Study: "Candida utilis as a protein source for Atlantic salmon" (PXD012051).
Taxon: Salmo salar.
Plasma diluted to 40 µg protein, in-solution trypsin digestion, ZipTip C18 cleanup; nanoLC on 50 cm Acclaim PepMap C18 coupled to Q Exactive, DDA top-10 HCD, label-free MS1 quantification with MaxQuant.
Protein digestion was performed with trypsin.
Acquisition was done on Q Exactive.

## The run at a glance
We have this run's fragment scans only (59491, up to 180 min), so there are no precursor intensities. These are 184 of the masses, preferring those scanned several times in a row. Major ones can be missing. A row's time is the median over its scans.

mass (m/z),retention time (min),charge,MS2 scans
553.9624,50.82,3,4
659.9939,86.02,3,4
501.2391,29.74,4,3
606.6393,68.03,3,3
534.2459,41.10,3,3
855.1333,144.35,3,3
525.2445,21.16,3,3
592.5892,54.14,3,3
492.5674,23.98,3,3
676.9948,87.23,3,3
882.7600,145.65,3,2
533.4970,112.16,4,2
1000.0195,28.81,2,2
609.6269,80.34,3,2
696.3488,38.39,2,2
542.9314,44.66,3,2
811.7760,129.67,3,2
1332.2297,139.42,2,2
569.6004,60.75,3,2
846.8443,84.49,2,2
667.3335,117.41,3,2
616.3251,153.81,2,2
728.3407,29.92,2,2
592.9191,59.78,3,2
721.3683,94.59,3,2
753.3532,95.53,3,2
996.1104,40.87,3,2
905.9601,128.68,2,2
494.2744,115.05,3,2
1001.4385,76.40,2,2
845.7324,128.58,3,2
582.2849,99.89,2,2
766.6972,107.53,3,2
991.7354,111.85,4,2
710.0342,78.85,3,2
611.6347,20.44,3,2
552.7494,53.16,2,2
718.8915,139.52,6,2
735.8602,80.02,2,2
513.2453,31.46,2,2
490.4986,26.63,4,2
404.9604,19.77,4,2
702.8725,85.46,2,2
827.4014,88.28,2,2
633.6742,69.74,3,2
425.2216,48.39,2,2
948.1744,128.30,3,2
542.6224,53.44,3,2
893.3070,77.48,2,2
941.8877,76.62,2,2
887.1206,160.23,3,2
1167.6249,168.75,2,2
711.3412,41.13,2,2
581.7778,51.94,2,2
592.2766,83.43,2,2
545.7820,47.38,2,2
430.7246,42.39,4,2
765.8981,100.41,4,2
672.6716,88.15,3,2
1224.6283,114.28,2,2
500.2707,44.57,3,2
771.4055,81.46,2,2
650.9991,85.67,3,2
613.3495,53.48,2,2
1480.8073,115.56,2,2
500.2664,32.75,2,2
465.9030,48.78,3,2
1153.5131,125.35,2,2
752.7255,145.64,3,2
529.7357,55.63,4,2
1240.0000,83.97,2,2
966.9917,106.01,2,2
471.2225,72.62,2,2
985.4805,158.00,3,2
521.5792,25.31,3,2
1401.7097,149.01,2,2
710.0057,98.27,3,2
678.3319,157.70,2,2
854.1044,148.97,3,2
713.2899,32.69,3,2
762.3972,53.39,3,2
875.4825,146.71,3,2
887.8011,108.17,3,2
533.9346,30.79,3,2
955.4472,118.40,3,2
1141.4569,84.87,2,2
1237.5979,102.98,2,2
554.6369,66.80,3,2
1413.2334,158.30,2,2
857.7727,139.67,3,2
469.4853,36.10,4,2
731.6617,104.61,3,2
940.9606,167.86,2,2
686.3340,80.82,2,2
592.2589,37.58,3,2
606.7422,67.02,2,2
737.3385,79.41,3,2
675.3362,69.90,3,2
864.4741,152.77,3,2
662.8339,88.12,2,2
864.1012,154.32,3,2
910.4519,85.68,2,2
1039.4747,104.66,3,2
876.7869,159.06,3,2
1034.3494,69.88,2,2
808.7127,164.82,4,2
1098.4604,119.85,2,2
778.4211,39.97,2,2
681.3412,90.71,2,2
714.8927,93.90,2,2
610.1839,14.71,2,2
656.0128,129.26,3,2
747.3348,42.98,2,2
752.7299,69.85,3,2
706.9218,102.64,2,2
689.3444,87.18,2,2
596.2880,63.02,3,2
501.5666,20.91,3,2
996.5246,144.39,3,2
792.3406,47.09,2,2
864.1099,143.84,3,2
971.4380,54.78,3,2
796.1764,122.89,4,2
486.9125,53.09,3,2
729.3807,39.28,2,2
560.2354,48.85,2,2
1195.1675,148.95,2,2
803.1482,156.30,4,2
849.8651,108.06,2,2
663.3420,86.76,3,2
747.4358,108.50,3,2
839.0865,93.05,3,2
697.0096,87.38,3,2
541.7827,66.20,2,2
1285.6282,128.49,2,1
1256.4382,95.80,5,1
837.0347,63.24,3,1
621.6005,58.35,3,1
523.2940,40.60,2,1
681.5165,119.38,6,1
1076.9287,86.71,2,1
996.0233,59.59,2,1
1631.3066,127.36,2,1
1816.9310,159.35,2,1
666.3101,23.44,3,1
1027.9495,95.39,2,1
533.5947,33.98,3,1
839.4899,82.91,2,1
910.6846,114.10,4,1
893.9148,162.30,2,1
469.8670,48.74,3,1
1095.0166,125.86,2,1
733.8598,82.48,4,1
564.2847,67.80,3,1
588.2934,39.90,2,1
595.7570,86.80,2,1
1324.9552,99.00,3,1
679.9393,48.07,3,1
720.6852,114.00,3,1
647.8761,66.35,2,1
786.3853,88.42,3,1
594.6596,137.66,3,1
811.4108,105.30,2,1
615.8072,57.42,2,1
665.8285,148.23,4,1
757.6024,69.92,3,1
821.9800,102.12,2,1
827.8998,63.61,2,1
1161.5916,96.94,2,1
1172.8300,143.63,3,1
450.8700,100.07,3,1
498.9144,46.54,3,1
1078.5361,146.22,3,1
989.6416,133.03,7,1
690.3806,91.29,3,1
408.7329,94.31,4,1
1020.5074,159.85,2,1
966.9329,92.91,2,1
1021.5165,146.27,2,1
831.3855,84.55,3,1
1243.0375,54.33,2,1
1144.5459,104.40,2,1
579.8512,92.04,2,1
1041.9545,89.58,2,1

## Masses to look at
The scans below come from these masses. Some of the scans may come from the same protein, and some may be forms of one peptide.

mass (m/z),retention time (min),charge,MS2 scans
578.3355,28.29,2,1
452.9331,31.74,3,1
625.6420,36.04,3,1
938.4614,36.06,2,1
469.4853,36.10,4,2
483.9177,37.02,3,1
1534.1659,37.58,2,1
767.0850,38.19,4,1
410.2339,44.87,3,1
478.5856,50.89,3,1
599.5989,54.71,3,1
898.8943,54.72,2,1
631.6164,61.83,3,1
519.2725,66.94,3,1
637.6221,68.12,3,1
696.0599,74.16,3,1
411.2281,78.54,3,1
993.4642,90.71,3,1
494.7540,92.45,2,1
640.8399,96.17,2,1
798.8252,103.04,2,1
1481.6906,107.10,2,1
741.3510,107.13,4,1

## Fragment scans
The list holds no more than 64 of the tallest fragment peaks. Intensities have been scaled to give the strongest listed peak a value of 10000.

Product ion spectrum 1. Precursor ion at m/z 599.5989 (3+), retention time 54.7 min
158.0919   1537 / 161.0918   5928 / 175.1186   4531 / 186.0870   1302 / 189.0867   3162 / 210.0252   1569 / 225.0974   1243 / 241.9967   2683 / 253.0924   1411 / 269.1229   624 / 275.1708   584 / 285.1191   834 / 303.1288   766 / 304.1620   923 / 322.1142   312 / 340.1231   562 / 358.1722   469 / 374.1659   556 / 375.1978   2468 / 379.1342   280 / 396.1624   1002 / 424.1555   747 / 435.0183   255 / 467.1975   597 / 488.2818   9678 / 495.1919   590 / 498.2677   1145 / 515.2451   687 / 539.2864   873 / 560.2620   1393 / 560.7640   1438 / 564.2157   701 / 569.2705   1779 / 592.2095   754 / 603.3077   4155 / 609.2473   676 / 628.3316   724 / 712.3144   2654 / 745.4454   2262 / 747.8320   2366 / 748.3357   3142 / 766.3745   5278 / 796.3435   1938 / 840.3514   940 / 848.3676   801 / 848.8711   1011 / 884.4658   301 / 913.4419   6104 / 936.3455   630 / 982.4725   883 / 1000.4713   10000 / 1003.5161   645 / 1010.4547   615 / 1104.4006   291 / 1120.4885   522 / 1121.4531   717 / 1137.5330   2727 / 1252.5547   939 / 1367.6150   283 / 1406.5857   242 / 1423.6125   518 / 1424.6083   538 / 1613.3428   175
What each peak is: 175.1186 y1 +R; 304.1620 y2 +E; 375.1978 y3 +A; 488.2818 y4 +L; 603.3077 y5 +D; 766.3745 y6 +Y; 913.4419 y7 +F; 1000.4713 y8 +S; 1137.5330 y9 +H; 569.2705 y9++; 1252.5547 y10 +D; 1423.6125 y12 +GN; 712.3144 y12++; 747.8320 y13++ +A; 848.3676 y15++ +SN; 189.0867 b2 +TS; 303.1288 b3 +N; 374.1659 b4 +A; 158.0919 y1-NH3; 358.1722 y3-NH3; 560.2620 y9-H2O++; 1406.5857 y12-NH3; 796.3435 y14-NH3++; 285.1191 b3-H2O; 161.0918 a2; 186.0870 internal NA; 225.0974 internal HS; 253.0924 internal DH; 322.1142 internal DHS-H2O; 340.1231 internal DHS; 424.1555 internal GNDH; 560.7640 y9-H2O++ isotope; 748.3357 y13++ isotope; 848.8711 y15++ isotope; 1424.6083 y12 isotope
First choice: TSNAGNDHSFYDLAER (very strong)

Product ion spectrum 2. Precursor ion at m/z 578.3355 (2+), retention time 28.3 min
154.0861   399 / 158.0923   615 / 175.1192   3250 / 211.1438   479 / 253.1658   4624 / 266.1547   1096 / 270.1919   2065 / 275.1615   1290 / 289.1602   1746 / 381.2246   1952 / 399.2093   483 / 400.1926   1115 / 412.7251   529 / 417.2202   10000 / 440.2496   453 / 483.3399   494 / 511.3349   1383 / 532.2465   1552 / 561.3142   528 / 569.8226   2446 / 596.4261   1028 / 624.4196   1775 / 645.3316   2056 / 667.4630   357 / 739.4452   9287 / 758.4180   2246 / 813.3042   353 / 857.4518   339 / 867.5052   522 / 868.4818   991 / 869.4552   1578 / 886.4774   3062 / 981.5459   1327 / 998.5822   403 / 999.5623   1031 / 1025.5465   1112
What each peak is: 175.1192 y1 +R; 289.1602 y2 +N; 417.2202 y3 +Q; 532.2465 y4 +D; 645.3316 y5 +L; 758.4180 y6 +L; 886.4774 y7 +Q; 270.1919 b2 +IR; 511.3349 b4 +QL; 624.4196 b5 +L; 739.4452 b6 +D; 867.5052 b7 +Q; 981.5459 b8 +N; 158.0923 y1-NH3; 399.2093 y3-H2O; 400.1926 y3-NH3; 869.4552 y7-NH3; 1025.5465 y8-NH3; 253.1658 b2-NH3; 381.2246 b3-NH3; 483.3399 a4; 596.4261 a5; 569.8226 parent-NH3++
First choice: IRQLLDQNR (very strong)

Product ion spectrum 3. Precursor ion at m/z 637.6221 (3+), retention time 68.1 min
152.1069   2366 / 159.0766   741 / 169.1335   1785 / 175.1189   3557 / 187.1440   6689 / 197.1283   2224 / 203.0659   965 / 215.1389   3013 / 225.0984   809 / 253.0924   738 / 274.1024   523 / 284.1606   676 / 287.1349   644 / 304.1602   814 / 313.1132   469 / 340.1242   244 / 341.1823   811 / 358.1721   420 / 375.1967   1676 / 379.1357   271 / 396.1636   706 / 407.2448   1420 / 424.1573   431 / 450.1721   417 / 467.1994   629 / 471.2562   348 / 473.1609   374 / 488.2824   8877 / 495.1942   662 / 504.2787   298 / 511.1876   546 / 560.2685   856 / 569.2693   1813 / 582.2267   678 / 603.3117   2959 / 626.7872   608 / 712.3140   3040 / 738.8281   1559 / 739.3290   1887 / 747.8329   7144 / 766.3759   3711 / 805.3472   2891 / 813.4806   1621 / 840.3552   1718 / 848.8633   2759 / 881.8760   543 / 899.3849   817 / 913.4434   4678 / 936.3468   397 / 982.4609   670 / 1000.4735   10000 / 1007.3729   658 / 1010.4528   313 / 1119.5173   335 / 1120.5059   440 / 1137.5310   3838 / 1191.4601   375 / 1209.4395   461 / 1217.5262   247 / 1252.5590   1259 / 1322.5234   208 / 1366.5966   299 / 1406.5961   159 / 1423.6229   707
Relative to scan 1, this peptide measures about 114.07 Da heavier. Shared peaks include that scan's y7, y8, y9, y9++, y10, y12, y12++ and y13++.
What each peak is: 175.1189 y1 +R; 304.1602 y2 +E; 375.1967 y3 +A; 488.2824 y4 +L; 603.3117 y5 +D; 766.3759 y6 +Y; 913.4434 y7 +F; 1000.4735 y8 +S; 1137.5310 y9 +H; 569.2693 y9++; 1252.5590 y10 +D; 626.7872 y10++; 1366.5966 y11 +N; 1423.6229 y12 +G; 712.3140 y12++; 747.8329 y13++ +A; 805.3472 y14++ +N[Deamidated]; 848.8633 y15++ +S; 899.3849 y16++ +T; 215.1389 b2 +LT; 287.1349 y2-NH3; 358.1721 y3-NH3; 471.2562 y4-NH3; 982.4609 y8-H2O; 1119.5173 y9-H2O; 1120.5059 y9-NH3; 560.2685 y9-H2O++; 1406.5961 y12-NH3; 738.8281 y13-H2O++; 840.3552 y15-NH3++; 197.1283 b2-H2O; 284.1606 b3-H2O; 187.1440 a2; 203.0659 internal SN[Deamidated]; 225.0984 internal HS; 253.0924 internal DH; 274.1024 internal SN[Deamidated]A; 340.1242 internal DHS; 424.1573 internal GNDH; 739.3290 y13-H2O++ isotope
First choice: LTSN[Deamidated]AGNDHSFYDLAER (very strong)

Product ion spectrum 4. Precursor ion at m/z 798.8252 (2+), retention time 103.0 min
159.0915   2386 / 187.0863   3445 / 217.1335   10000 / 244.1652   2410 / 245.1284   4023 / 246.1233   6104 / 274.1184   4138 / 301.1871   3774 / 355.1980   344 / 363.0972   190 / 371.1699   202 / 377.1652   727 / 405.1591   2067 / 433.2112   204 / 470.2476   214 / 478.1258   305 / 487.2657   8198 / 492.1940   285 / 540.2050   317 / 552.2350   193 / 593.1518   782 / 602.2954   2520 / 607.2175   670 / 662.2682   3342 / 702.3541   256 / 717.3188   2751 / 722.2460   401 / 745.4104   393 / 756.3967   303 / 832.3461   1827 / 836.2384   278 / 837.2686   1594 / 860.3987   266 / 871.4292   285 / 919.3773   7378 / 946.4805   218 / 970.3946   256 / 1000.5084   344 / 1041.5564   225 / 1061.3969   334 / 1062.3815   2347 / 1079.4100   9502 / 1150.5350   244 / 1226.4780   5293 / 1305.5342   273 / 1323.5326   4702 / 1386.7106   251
What each peak is: 244.1652 y2 +PK; 301.1871 y3 +G; 487.2657 y4 +W; 602.2954 y5 +D; 717.3188 y6 +D; 832.3461 y7 +D; 919.3773 y8 +S; 1079.4100 y9 +C[Carbamidomethyl]; 540.2050 y9++; 1226.4780 y10 +F; 1323.5326 y11 +P; 662.2682 y11++; 274.1184 b2 +SW; 371.1699 b3 +P; 1061.3969 y9-H2O; 1062.3815 y9-NH3; 246.1233 a2; 217.1335 internal PF-CO; 245.1284 internal PF; 363.0972 internal C[Carbamidomethyl]SD; 405.1591 internal PFC[Carbamidomethyl]; 478.1258 internal C[Carbamidomethyl]SDD; 492.1940 internal PFC[Carbamidomethyl]S; 607.2175 internal PFC[Carbamidomethyl]SD; 722.2460 internal PFC[Carbamidomethyl]SDD; 159.0915 W immonium
First choice: SWPFC[Carbamidomethyl]SDDDWGPK (very strong)

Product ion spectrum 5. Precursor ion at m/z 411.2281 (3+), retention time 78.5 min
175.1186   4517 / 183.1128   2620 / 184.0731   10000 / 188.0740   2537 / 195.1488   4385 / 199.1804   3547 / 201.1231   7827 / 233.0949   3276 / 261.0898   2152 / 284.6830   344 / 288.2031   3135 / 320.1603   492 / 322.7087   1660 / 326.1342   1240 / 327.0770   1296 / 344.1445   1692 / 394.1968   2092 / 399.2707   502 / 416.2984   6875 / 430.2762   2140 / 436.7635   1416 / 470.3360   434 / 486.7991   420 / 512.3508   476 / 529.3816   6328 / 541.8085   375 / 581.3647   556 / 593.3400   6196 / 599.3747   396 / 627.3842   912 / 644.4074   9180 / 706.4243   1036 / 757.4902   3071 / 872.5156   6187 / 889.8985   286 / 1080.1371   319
What each peak is: 175.1186 y1 +R; 288.2031 y2 +L; 416.2984 y3 +K; 529.3816 y4 +I; 644.4074 y5 +D; 322.7087 y5++; 757.4902 y6 +I; 872.5156 y7 +D; 436.7635 y7++; 261.0898 b2 +ME; 399.2707 y3-NH3; 512.3508 y4-NH3; 627.3842 y5-NH3; 541.8085 y9-H2O++; 233.0949 a2; 326.1342 internal EVD-H2O; 344.1445 internal EVD
First choice: MEVDIDIKLR (very strong)

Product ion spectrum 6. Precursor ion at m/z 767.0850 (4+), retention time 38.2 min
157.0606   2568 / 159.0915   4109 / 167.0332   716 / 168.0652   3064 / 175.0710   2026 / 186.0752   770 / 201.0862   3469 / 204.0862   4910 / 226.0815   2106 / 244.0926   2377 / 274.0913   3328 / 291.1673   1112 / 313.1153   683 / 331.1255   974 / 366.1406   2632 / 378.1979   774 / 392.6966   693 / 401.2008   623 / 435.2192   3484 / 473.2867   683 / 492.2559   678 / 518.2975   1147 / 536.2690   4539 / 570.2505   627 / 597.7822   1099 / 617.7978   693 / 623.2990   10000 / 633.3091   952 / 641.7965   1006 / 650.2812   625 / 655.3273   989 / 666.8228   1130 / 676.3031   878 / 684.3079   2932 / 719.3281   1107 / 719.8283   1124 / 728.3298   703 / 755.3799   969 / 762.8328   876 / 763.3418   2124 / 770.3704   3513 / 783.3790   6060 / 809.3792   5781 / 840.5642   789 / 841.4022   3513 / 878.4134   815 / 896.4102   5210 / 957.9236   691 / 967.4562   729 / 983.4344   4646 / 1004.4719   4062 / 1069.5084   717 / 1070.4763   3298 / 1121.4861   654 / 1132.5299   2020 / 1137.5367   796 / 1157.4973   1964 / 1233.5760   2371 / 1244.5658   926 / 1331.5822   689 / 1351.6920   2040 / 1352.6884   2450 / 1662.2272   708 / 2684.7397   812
What each peak is: 291.1673 y3 +GSK; 378.1979 y4 +S; 435.2192 y5 +G; 536.2690 y6 +T; 623.2990 y7 +S; 809.3792 y8 +W; 896.4102 y9 +S; 983.4344 y10 +S; 1070.4763 y11 +S; 1157.4973 y12 +S; 1331.5822 y14 +SS; 492.2559 b5; 655.3273 b6 +Y; 783.3790 b7 +Q; 967.4562 b9 +PS; 570.2505 y12-H2O++; 1137.5367 b11-H2O; 597.7822 b12-H2O++; 641.7965 b13-NH3++; 728.3298 b15-H2O++; 755.3799 a7; 762.8328 parent-NH3++++; 157.0606 internal SS-H2O; 175.0710 internal SS; 684.3079 internal PGTHYQ; 159.0915 W immonium
First choice: VPGTHYQPSTSGSSSSSSSSSSSSWSTGSGSK (strong)

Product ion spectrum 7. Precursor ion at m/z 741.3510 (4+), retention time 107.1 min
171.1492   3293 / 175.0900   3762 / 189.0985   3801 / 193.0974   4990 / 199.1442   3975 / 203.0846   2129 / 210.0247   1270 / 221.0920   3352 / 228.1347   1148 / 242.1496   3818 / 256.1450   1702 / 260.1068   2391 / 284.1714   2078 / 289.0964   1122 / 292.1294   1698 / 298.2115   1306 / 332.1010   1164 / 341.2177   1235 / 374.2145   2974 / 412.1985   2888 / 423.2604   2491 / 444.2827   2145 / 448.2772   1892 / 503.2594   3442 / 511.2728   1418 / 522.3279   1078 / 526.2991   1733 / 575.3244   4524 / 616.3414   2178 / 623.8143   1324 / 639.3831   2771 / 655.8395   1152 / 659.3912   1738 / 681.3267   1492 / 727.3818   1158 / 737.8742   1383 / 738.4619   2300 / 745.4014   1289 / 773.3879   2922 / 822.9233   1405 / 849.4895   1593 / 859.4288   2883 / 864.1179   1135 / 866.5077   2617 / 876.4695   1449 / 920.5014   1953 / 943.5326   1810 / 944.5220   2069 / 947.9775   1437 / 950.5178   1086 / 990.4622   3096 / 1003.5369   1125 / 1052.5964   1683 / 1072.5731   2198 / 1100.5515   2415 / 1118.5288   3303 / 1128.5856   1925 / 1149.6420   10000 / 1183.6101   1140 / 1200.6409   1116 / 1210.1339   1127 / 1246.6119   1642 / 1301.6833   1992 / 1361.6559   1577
What each peak is: 374.2145 y3 +AQR; 503.2594 y4 +E; 616.3414 y5 +L; 859.4288 y7 +DQ; 990.4622 y8 +M; 1118.5288 y9 +Q; 1246.6119 y10 +K; 623.8143 y10++; 1361.6559 y11 +D; 681.3267 y11++; 737.8742 y12++ +L; 773.3879 y13++ +A; 822.9233 y14++ +V; 947.9775 y16++ +SY; 221.0920 b2 +GY; 292.1294 b3 +A; 727.3818 y6-NH3; 203.0846 b2-H2O; 193.0974 a2
First choice: GYAEFSVDQASYVALDKQMDQLEAQR (very strong)
Likely co-fragmented peptide: VVIQLFGYTQEANVHVYLK, charge 3, m/z 741.08; its peaks: 199.1442 b2; 423.2604 y3; 522.3279 y4; 659.3912 y5; 943.5326 y8; 1072.5731 y9; 1200.6409 y10; 1301.6833 y11

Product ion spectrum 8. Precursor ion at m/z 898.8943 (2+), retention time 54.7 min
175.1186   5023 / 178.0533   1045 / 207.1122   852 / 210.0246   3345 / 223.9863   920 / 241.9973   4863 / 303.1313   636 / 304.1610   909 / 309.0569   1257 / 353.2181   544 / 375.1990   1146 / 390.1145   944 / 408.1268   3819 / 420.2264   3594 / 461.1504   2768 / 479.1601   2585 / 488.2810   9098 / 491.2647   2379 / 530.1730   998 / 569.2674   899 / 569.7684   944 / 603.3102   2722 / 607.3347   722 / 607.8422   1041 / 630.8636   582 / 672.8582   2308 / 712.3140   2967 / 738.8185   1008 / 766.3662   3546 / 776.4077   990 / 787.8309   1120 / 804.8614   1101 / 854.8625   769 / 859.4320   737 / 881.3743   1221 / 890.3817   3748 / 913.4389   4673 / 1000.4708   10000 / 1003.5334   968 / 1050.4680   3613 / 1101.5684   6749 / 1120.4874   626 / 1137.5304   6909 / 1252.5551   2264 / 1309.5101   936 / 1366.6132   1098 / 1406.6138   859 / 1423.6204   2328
The same neutral mass as scan 1, in a different charge state and at about the same time. Shared peaks include scan 1's y6, y7, y8, y9, y9++, y10, y12 and y12++.
What each peak is: 175.1186 y1 +R; 304.1610 y2 +E; 375.1990 y3 +A; 488.2810 y4 +L; 603.3102 y5 +D; 766.3662 y6 +Y; 913.4389 y7 +F; 1000.4708 y8 +S; 1137.5304 y9 +H; 569.2674 y9++; 1252.5551 y10 +D; 1366.6132 y11 +N; 1423.6204 y12 +G; 712.3140 y12++; 804.8614 y14++ +NA; 303.1313 b3 +TSN; 1309.5101 b12; 890.3817 parent-NH3++; 569.7684 y9++ isotope
First choice: TSNAGNDHSFYDLAER (very strong)

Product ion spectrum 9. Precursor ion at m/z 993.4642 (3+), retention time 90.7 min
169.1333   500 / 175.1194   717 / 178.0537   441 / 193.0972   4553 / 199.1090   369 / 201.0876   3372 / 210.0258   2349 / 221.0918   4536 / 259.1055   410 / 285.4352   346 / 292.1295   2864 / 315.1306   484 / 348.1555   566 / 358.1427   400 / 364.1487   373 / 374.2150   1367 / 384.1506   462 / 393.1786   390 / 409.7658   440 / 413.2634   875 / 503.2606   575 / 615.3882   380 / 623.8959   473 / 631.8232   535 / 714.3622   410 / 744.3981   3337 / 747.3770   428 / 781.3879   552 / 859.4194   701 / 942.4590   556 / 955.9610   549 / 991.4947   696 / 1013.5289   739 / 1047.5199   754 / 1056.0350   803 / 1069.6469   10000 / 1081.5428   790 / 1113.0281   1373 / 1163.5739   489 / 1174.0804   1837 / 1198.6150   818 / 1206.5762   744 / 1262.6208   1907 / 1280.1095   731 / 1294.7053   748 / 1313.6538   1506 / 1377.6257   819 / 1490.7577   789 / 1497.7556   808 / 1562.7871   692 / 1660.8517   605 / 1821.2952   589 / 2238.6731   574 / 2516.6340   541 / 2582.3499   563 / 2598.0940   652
Relative to scan 7, this peptide measures about 16.00 Da heavier. Recurring here: scan 7's b2, b3, y3, y4 and y7. Moved by the same mass, divided by the ion's charge: that scan's y10 to 1262.6208, y10++ to 631.8232, y11 to 1377.6257, y13++ to 781.3879, y16++ to 955.9610.
What each peak is: 175.1194 y1 +R; 374.2150 y3 +AQ; 503.2606 y4 +E; 744.3981 y6 +QL; 859.4194 y7 +D; 1262.6208 y10 +KQM[Oxidation]; 631.8232 y10++; 1377.6257 y11 +D; 781.3879 y13++ +AL; 1660.8517 y14 +V; 955.9610 y16++ +SY; 991.4947 y17++ +A; 1113.0281 y19++ +DQ; 221.0918 b2 +GY; 292.1295 b3 +A; 942.4590 y8-CH4SO; 1198.6150 y10-CH4SO; 1313.6538 y11-CH4SO; 193.0972 a2; 315.1306 internal DQA; 348.1555 internal AEF; 364.1487 internal YAE
First choice: GYAEFSVDQASYVALDKQM[Oxidation]DQLEAQR (very strong)

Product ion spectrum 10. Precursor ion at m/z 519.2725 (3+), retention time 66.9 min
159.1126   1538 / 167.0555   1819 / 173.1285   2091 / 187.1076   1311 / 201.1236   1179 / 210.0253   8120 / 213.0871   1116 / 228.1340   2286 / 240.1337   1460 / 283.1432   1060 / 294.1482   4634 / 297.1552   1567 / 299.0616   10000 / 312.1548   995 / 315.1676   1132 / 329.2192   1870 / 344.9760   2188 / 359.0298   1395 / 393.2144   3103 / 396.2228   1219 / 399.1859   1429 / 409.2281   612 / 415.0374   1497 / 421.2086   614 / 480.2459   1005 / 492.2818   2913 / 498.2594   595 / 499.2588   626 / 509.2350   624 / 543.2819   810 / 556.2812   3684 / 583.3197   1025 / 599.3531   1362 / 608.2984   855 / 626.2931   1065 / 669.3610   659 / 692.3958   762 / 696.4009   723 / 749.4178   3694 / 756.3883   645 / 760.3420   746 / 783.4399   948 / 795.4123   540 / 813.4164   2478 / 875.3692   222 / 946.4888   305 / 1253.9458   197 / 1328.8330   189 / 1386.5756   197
What each peak is: 294.1482 y2 +M[Oxidation]K; 393.2144 y3 +V; 556.2812 y4 +Y; 669.3610 y5 +L; 756.3883 y6 +S; 813.4164 y7 +G; 228.1340 b2 +VQ; 315.1676 b3 +S; 543.2819 b5 +VE; 329.2192 y3-CH4SO; 492.2818 y4-CH4SO; 692.3958 y6-CH4SO; 749.4178 y7-CH4SO; 795.4123 y7-H2O; 498.2594 y9-H2O++; 297.1552 b3-H2O; 396.2228 b4-H2O; 421.2086 internal GSLY
First choice: VQSVETVGSLYVM[Oxidation]K (very strong)

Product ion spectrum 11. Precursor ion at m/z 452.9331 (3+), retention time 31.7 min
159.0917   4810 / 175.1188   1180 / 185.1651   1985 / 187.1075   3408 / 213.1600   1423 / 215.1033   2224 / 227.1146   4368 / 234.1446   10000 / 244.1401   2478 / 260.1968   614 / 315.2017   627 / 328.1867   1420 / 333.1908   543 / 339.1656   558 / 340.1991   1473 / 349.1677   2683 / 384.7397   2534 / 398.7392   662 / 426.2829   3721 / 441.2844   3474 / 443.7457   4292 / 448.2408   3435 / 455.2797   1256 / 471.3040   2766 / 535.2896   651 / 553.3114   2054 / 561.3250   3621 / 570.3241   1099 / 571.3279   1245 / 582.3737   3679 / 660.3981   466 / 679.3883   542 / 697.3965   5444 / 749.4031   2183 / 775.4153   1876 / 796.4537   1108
What each peak is: 234.1446 y2 +SK; 349.1677 y3 +D; 448.2408 y4 +V; 561.3250 y5 +L; 660.3981 y6 +V; 775.4153 y7 +D; 244.1401 b2 +SR; 582.3737 b5 +PLK; 697.3965 b6 +D; 796.4537 b7 +V; 398.7392 b7++; 455.2797 b8++ +L; 443.7457 y8-NH3++; 227.1146 b2-NH3; 679.3883 b6-H2O; 340.1991 b6-H2O++; 553.3114 b10-H2O++; 185.1651 internal VL-CO; 187.1075 internal DV-CO; 213.1600 internal VL; 215.1033 internal DV; 328.1867 internal DVL
First choice: SRPLKDVLVDSK (very strong)

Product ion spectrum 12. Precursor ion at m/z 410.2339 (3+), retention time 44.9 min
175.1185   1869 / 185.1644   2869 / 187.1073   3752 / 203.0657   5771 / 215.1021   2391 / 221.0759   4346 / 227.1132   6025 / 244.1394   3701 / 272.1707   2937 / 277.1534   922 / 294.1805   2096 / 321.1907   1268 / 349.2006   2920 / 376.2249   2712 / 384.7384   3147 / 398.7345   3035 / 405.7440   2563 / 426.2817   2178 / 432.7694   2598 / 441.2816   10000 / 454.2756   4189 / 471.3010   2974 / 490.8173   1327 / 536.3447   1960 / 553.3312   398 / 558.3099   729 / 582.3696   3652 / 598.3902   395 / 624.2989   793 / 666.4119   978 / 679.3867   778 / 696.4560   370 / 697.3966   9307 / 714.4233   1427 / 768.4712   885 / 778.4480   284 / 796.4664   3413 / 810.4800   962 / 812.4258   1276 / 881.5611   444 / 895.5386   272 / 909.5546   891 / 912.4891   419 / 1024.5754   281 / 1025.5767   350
Relative to scan 11, this peptide measures about 128.10 Da lighter. Recurring here: that scan's b2, b5, b6, b7 and b7++. Moved by the same mass: scan 11's y3 to 221.0759 (y2 here).
What each peak is: 221.0759 y2 +DS; 244.1394 b2 +SR; 454.2756 b4 +PL; 582.3696 b5 +K; 697.3966 b6 +D; 349.2006 b6++; 796.4664 b7 +V; 398.7345 b7++; 909.5546 b8 +L; 203.0657 y2-H2O; 227.1132 b2-NH3; 679.3867 b6-H2O; 778.4480 b7-H2O; 426.2817 a4; 768.4712 a7; 187.1073 internal DV-CO; 215.1021 internal DV; 553.3312 internal PLKDV; 666.4119 internal PLKDVL
First choice: SRPLKDVLVDS (very strong)

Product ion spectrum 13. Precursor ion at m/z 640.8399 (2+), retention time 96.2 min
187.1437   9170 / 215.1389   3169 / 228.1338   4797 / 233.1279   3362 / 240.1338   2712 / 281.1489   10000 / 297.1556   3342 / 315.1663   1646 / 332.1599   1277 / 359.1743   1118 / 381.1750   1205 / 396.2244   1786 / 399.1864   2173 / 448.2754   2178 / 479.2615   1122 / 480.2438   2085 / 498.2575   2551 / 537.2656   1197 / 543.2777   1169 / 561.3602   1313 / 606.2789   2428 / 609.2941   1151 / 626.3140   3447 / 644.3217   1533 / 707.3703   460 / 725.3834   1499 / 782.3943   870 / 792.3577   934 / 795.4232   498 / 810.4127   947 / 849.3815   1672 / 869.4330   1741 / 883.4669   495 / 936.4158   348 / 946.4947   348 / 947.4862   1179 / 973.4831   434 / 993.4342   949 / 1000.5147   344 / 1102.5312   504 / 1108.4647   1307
Compared with scan 10, the neutral mass is about 275.13 Da lighter. Recurring here: scan 10's b2, b3 and b5. Shifted by that mass: that scan's y4 to 281.1489 (y2 here).
What each peak is: 281.1489 y2 +YV; 228.1338 b2 +VQ; 315.1663 b3 +S; 543.2777 b5 +VE; 644.3217 b6 +T; 1000.5147 b10; 297.1556 b3-H2O; 396.2244 b4-H2O; 626.3140 b6-H2O; 725.3834 b7-H2O; 782.3943 b8-H2O; 869.4330 b9-H2O
First choice: VQSVETVGSLYV (strong)

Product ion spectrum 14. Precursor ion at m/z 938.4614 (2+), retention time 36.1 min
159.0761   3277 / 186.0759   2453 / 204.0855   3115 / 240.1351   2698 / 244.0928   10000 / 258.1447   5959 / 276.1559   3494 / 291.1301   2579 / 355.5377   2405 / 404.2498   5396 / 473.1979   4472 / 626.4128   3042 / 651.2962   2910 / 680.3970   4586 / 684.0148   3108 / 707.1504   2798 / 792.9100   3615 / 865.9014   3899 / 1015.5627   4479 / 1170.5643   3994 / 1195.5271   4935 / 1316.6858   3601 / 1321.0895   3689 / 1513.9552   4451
What each peak is: 276.1559 y2 +EK; 404.2498 y3 +K; 680.3970 y5 +YL; 159.0761 b2 +SA; 473.1979 b5 +DQA; 1195.5271 b11; 258.1447 y2-H2O; 1170.5643 y9-NH3; 244.0928 internal DQ
First choice: SADQASKQTYDYLKEK selected as M+1 (strong)

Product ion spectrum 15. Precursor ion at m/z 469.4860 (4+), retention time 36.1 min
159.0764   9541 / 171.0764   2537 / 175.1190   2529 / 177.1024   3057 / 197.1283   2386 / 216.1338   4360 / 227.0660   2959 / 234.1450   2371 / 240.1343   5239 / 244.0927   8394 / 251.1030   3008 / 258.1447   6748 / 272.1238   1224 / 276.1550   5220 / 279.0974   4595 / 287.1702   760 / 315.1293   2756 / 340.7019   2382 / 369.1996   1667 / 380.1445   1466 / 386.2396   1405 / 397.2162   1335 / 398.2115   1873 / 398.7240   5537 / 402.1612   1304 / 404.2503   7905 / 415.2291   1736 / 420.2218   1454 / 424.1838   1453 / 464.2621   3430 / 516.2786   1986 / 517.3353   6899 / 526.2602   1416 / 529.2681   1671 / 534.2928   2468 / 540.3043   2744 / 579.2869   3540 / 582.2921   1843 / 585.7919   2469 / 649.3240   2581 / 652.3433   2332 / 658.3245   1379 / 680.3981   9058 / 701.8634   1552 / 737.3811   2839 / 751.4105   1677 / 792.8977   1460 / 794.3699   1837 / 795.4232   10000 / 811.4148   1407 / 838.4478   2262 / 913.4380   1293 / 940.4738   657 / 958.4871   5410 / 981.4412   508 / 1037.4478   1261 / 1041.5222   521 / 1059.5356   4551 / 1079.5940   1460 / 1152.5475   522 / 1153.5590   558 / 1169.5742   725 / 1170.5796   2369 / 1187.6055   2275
What each peak is: 276.1550 y2 +EK; 404.2503 y3 +K; 517.3353 y4 +L; 680.3981 y5 +Y; 340.7019 y5++; 795.4232 y6 +D; 398.2115 y6++; 958.4871 y7 +Y; 1059.5356 y8 +T; 701.8634 y11++ +SKQ; 737.3811 y12++ +A; 159.0764 b2 +SA; 402.1612 b4 +DQ; 258.1447 y2-H2O; 386.2396 y3-H2O; 940.4738 y7-H2O; 1041.5222 y8-H2O; 1169.5742 y9-H2O; 585.7919 y9-NH3++; 792.8977 y13-NH3++; 216.1338 internal SK; 244.0927 internal DQ; 251.1030 internal YD-CO; 279.0974 internal YD; 287.1702 internal ASK; 315.1293 internal ADQ; 380.1445 internal TYD; 415.2291 internal QASK; 534.2928 internal YLKE
First choice: SADQASKQTYDYLKEK (very strong)

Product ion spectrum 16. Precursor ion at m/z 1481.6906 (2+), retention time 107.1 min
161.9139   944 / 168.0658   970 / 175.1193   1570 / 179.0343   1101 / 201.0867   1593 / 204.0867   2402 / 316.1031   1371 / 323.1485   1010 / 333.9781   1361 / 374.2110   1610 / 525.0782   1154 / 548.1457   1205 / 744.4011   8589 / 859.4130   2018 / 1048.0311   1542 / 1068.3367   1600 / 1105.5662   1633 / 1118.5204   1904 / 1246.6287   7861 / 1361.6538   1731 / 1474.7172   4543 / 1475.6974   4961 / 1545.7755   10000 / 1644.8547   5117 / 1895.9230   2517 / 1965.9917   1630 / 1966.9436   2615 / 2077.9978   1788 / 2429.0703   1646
Same neutral mass as scan 7, in a different charge state and at about the same time. The peaks in common include that scan's y3, y7, y9, y10 and y11.
What each peak is: 175.1193 y1 +R; 374.2110 y3 +AQ; 744.4011 y6 +QLE; 859.4130 y7 +D; 1118.5204 y9 +QM; 1246.6287 y10 +K; 1361.6538 y11 +D; 1474.7172 y12 +L; 1545.7755 y13 +A; 1644.8547 y14 +V; 1965.9917 y17 +ASY; 201.0867 internal AE
First choice: GYAEFSVDQASYVALDKQMDQLEAQR (strong)

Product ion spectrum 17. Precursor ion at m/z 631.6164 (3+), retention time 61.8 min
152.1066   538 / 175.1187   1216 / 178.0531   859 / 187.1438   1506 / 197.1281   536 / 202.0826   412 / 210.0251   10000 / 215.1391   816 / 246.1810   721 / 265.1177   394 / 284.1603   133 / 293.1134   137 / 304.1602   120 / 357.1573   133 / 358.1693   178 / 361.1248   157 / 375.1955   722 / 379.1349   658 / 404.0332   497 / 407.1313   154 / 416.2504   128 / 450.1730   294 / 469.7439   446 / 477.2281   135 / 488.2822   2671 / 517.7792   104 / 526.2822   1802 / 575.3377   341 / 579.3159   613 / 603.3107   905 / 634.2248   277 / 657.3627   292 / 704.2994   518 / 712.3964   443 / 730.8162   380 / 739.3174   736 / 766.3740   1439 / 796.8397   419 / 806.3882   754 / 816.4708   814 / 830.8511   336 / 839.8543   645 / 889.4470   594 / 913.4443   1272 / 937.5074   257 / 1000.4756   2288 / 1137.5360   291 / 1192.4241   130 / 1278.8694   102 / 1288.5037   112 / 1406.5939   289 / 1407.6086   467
Compared with scan 3, the neutral mass is about 18.02 Da lighter. The peaks in common include scan 3's y2, y3, y4, y5, y6, y7, y8 and y9. Moved by the same mass, divided by the ion's charge: scan 3's y15++ to 839.8543.
What each peak is: 175.1187 y1 +R; 304.1602 y2 +E; 375.1955 y3 +A; 488.2822 y4 +L; 603.3107 y5 +D; 766.3740 y6 +Y; 913.4443 y7 +F; 1000.4756 y8 +S; 1137.5360 y9 +H; 1406.5939 y12 +GN[Ammonia-loss]D; 739.3174 y13++ +A; 839.8543 y15++ +SN; 215.1391 b2 +LT; 358.1693 y3-NH3; 730.8162 y13-NH3++; 830.8511 y15-H2O++; 197.1281 b2-H2O; 284.1603 b3-H2O; 187.1438 a2; 202.0826 internal SN; 407.1313 internal GN[Ammonia-loss]DH; 1407.6086 y12 isotope
First choice: LTSNAGN[Ammonia-loss]DHSFYDLAER (moderate)

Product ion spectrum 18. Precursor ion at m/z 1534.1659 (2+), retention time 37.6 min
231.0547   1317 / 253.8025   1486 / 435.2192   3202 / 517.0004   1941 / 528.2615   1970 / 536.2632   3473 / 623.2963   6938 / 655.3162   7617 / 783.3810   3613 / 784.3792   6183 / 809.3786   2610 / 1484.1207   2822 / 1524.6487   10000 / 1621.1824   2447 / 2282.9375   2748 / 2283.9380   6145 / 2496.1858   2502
What each peak is: 435.2192 y5; 536.2632 y6 +T; 623.2963 y7 +S; 809.3786 y8 +W; 2282.9375 y25; 655.3162 b6; 783.3810 b7 +Q; 1524.6487 parent-NH3++; 784.3792 b7 isotope; 2283.9380 y25 isotope
First choice: VPGTHYQPSTSGSSSSSSSSSSSSWSTGSGSK selected as M+2 (weak)

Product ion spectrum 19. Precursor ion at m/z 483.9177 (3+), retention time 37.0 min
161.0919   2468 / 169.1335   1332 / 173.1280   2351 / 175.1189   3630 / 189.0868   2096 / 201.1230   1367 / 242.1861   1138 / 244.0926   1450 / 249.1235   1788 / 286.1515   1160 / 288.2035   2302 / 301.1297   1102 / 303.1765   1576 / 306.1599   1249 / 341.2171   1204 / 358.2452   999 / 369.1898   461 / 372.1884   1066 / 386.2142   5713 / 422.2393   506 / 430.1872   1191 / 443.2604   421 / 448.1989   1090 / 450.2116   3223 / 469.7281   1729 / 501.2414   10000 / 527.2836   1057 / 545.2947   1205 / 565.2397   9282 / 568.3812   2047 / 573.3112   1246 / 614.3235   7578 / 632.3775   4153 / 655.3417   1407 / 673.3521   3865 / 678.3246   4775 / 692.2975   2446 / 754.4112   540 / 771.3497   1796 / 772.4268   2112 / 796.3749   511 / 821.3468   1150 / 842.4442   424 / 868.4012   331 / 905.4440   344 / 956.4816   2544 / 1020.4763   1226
What each peak is: 175.1189 y1 +R; 303.1765 y2 +Q; 450.2116 y3 +M[Oxidation]; 565.2397 y4 +D; 678.3246 y5 +I; 905.4440 y7 +QV; 1020.4763 y8 +D; 189.0868 b2 +TS; 545.2947 b5 +IKD; 673.3521 b6 +Q; 772.4268 b7 +V; 443.2604 b8++ +I; 286.1515 y2-NH3; 386.2142 y3-CH4SO; 501.2414 y4-CH4SO; 614.3235 y5-CH4SO; 956.4816 y8-CH4SO; 527.2836 b5-H2O; 655.3417 b6-H2O; 754.4112 b7-H2O; 161.0919 a2; 341.2171 internal QVI; 372.1884 internal KDQ
First choice: TSIKDQVIDM[Oxidation]QR (very strong)

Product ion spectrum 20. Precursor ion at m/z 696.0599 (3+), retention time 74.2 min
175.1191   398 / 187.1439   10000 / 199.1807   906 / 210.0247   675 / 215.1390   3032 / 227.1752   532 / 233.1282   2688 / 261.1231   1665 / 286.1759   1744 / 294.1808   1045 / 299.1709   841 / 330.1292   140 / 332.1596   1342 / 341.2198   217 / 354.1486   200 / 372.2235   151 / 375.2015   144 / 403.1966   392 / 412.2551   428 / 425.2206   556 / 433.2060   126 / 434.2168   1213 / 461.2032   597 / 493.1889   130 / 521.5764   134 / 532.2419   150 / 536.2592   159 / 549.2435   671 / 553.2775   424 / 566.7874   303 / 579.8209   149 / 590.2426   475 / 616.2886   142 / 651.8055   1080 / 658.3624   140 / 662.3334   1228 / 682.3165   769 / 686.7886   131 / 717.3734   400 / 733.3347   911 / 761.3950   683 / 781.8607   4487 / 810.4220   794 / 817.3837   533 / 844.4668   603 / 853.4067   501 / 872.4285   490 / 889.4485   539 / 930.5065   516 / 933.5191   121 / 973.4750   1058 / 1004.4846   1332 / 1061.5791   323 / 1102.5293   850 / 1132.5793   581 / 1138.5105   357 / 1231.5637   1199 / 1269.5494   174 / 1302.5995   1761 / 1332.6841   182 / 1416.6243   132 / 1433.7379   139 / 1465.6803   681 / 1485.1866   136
What each peak is: 175.1191 y1 +R; 434.2168 y3 +MQ; 549.2435 y4 +D; 662.3334 y5 +I; 761.3950 y6 +V; 889.4485 y7 +Q; 1004.4846 y8 +D; 1132.5793 y9 +K; 566.7874 y9++; 1332.6841 y11 +SI; 1433.7379 y12 +T; 717.3734 y12++; 930.5065 y16++; 658.3624 y17+++ +L; 227.1752 b2 +IL; 341.2198 b3 +N; 412.2551 b4 +A; 872.4285 y7-NH3; 199.1807 a2
First choice: ILNALKTSIKDQVIDMQR (very strong)

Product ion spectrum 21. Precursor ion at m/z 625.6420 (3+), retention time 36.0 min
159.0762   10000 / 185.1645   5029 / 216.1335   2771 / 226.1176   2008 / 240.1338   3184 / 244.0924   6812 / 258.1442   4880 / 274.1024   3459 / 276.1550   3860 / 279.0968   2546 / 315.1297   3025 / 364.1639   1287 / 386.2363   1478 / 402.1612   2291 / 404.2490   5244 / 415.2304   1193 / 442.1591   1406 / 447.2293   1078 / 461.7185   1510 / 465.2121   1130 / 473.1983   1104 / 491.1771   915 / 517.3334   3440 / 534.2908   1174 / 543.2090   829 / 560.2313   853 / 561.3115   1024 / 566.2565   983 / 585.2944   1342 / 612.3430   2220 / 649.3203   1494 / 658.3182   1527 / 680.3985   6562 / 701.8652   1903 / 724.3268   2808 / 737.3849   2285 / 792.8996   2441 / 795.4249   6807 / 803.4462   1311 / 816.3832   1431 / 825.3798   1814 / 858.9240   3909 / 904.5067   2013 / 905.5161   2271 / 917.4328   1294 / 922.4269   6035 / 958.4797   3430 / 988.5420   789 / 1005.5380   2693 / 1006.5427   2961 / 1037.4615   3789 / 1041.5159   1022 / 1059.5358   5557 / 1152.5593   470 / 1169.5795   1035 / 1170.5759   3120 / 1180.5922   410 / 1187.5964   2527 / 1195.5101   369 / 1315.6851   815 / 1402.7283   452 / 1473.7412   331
Same neutral mass as scan 15, at another charge and at about the same time. Recurring here: that scan's y3, y4, y5, y6, y7, y8, y11++ and y12++.
What each peak is: 276.1550 y2 +EK; 404.2490 y3 +K; 517.3334 y4 +L; 680.3985 y5 +Y; 795.4249 y6 +D; 958.4797 y7 +Y; 1059.5358 y8 +T; 1187.5964 y9 +Q; 1315.6851 y10 +K; 1402.7283 y11 +S; 701.8652 y11++; 1473.7412 y12 +A; 737.3849 y12++; 858.9240 y14++ +DQ; 159.0762 b2 +SA; 274.1024 b3 +D; 402.1612 b4 +Q; 473.1983 b5 +A; 560.2313 b6 +S; 816.3832 b8 +KQ; 917.4328 b9 +T; 1195.5101 b11 +YD; 258.1442 y2-H2O; 386.2363 y3-H2O; 1041.5159 y8-H2O; 1169.5795 y9-H2O; 1170.5759 y9-NH3; 585.2944 y9-H2O++; 792.8996 y13-NH3++; 543.2090 b6-NH3; 216.1335 internal SK; 244.0924 internal DQ; 279.0968 internal YD; 315.1297 internal ADQ; 415.2304 internal QASK; 442.1591 internal YDY; 534.2908 internal YLKE
First choice: SADQASKQTYDYLKEK (very strong)

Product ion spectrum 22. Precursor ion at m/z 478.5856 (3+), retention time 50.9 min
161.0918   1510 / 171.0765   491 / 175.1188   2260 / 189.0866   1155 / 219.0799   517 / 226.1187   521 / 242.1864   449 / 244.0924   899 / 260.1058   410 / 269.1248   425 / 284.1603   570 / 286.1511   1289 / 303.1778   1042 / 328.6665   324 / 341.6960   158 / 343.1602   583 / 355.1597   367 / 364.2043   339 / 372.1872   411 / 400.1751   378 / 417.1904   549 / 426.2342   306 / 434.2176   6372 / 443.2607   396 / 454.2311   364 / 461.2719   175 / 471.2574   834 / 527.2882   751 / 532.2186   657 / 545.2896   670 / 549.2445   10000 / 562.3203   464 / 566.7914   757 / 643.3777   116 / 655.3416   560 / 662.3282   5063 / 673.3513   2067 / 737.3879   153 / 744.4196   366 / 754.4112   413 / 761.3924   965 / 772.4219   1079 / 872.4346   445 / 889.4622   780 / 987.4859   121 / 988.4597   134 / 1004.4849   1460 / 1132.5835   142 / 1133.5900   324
Relative to scan 19, the neutral mass is about 16.00 Da lighter. Recurring here: scan 19's b2, b5, b6, b7, b8++, y1 and y2. Shifted by that mass: that scan's y3 to 434.2176, y4 to 549.2445, y5 to 662.3282, y7 to 889.4622, y8 to 1004.4849.
What each peak is: 175.1188 y1 +R; 303.1778 y2 +Q; 434.2176 y3 +M; 549.2445 y4 +D; 662.3282 y5 +I; 761.3924 y6 +V; 889.4622 y7 +Q; 1004.4849 y8 +D; 1132.5835 y9 +K; 566.7914 y9++; 189.0866 b2 +TS; 545.2896 b5 +IKD; 673.3513 b6 +Q; 772.4219 b7 +V; 443.2607 b8++ +I; 286.1511 y2-NH3; 417.1904 y3-NH3; 532.2186 y4-NH3; 872.4346 y7-NH3; 171.0765 b2-H2O; 284.1603 b3-H2O; 527.2882 b5-H2O; 655.3416 b6-H2O; 328.6665 b6-NH3++; 754.4112 b7-H2O; 161.0918 a2; 744.4196 a7; 242.1864 internal IK; 244.0924 internal DQ; 260.1058 internal MQ; 343.1602 internal DQV; 372.1872 internal KDQ; 471.2574 internal KDQV
First choice: TSIKDQVIDMQR (very strong)

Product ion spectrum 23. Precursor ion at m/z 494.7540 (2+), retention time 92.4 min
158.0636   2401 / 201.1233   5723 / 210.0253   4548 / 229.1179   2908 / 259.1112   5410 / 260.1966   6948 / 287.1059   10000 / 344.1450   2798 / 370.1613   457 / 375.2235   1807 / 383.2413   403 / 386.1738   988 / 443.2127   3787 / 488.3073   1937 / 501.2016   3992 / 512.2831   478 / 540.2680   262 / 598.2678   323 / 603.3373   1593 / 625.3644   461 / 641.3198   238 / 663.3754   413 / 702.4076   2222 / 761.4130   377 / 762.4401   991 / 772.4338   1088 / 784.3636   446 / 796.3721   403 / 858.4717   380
What each peak is: 260.1966 y2 +IK; 375.2235 y3 +D; 488.3073 y4 +I; 603.3373 y5 +D; 702.4076 y6 +V; 158.0636 b1 +[Delta:H(2)C(2)]-M; 287.1059 b2 +E; 386.1738 b3 +V; 501.2016 b4 +D; 259.1112 a2; 201.1233 internal EV-CO; 229.1179 internal EV; 344.1450 internal EVD; 443.2127 internal VDID
First choice: [Delta:H(2)C(2)]-MEVDIDIK (strong)

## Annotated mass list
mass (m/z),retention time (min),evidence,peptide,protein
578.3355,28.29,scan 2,IRQLLDQNR,Fibrinogen alpha chain (A0A1S3N9Y0)
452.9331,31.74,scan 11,SRPLKDVLVDSK,Fibrinogen alpha chain (A0A1S3N9Y0)
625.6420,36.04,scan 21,SADQASKQTYDYLKEK,Fibrinogen alpha chain (A0A1S3N9Y0)
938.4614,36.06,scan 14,SADQASKQTYDYLKEK selected as M+1,Fibrinogen alpha chain (A0A1S3N9Y0)
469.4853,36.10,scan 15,SADQASKQTYDYLKEK,Fibrinogen alpha chain (A0A1S3N9Y0)
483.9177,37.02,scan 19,TSIKDQVIDM[Oxidation]QR,Fibrinogen alpha chain (A0A1S3N9Y0)
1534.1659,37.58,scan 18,VPGTHYQPSTSGSSSSSSSSSSSSWSTGSGSK selected as M+2 (uncertain),"Fibrinogen alpha chain (A0A1S3N9Y0), if the peptide is right"
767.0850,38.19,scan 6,VPGTHYQPSTSGSSSSSSSSSSSSWSTGSGSK,Fibrinogen alpha chain (A0A1S3N9Y0)
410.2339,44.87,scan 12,SRPLKDVLVDS,Fibrinogen alpha chain (A0A1S3N9Y0)
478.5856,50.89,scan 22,TSIKDQVIDMQR,Fibrinogen alpha chain (A0A1S3N9Y0)
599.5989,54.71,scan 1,TSNAGNDHSFYDLAER,Fibrinogen alpha chain (A0A1S3N9Y0)
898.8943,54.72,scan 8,TSNAGNDHSFYDLAER,Fibrinogen alpha chain (A0A1S3N9Y0)
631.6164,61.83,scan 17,LTSNAGN[Ammonia-loss]DHSFYDLAER (uncertain),"Fibrinogen alpha chain (A0A1S3N9Y0), if the peptide is right"
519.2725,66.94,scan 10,VQSVETVGSLYVM[Oxidation]K,Fibrinogen alpha chain (A0A1S3N9Y0)
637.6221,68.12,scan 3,LTSN[Deamidated]AGNDHSFYDLAER,Fibrinogen alpha chain (A0A1S3N9Y0)
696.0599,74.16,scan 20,ILNALKTSIKDQVIDMQR,Fibrinogen alpha chain (A0A1S3N9Y0)
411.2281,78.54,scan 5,MEVDIDIKLR,Fibrinogen alpha chain (A0A1S3N9Y0)
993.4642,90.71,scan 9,GYAEFSVDQASYVALDKQM[Oxidation]DQLEAQR,Fibrinogen alpha chain (A0A1S3N9Y0)
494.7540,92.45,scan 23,[Delta:H(2)C(2)]-MEVDIDIK,Fibrinogen alpha chain (A0A1S3N9Y0)
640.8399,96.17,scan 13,VQSVETVGSLYV,Fibrinogen alpha chain (A0A1S3N9Y0)
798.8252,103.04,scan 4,SWPFC[Carbamidomethyl]SDDDWGPK,Fibrinogen alpha chain (A0A1S3N9Y0)
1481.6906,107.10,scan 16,GYAEFSVDQASYVALDKQMDQLEAQR,Fibrinogen alpha chain (A0A1S3N9Y0)
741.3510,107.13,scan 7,GYAEFSVDQASYVALDKQMDQLEAQR,Fibrinogen alpha chain (A0A1S3N9Y0)

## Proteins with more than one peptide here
- Scans 1, 2, 3, 4, 5, 6, 7, 8, 9, 10, 11, 12, 13, 14, 15, 16, 19, 20, 21, 22 and 23: 15 peptides of Fibrinogen alpha chain (LOC106578169, A0A1S3N9Y0). These scans cover residues 48-60, 85-93, 98-130, 148-175, 183-234 and 274-305 of its 503 residues. Scans 17 and 18 may belong here too.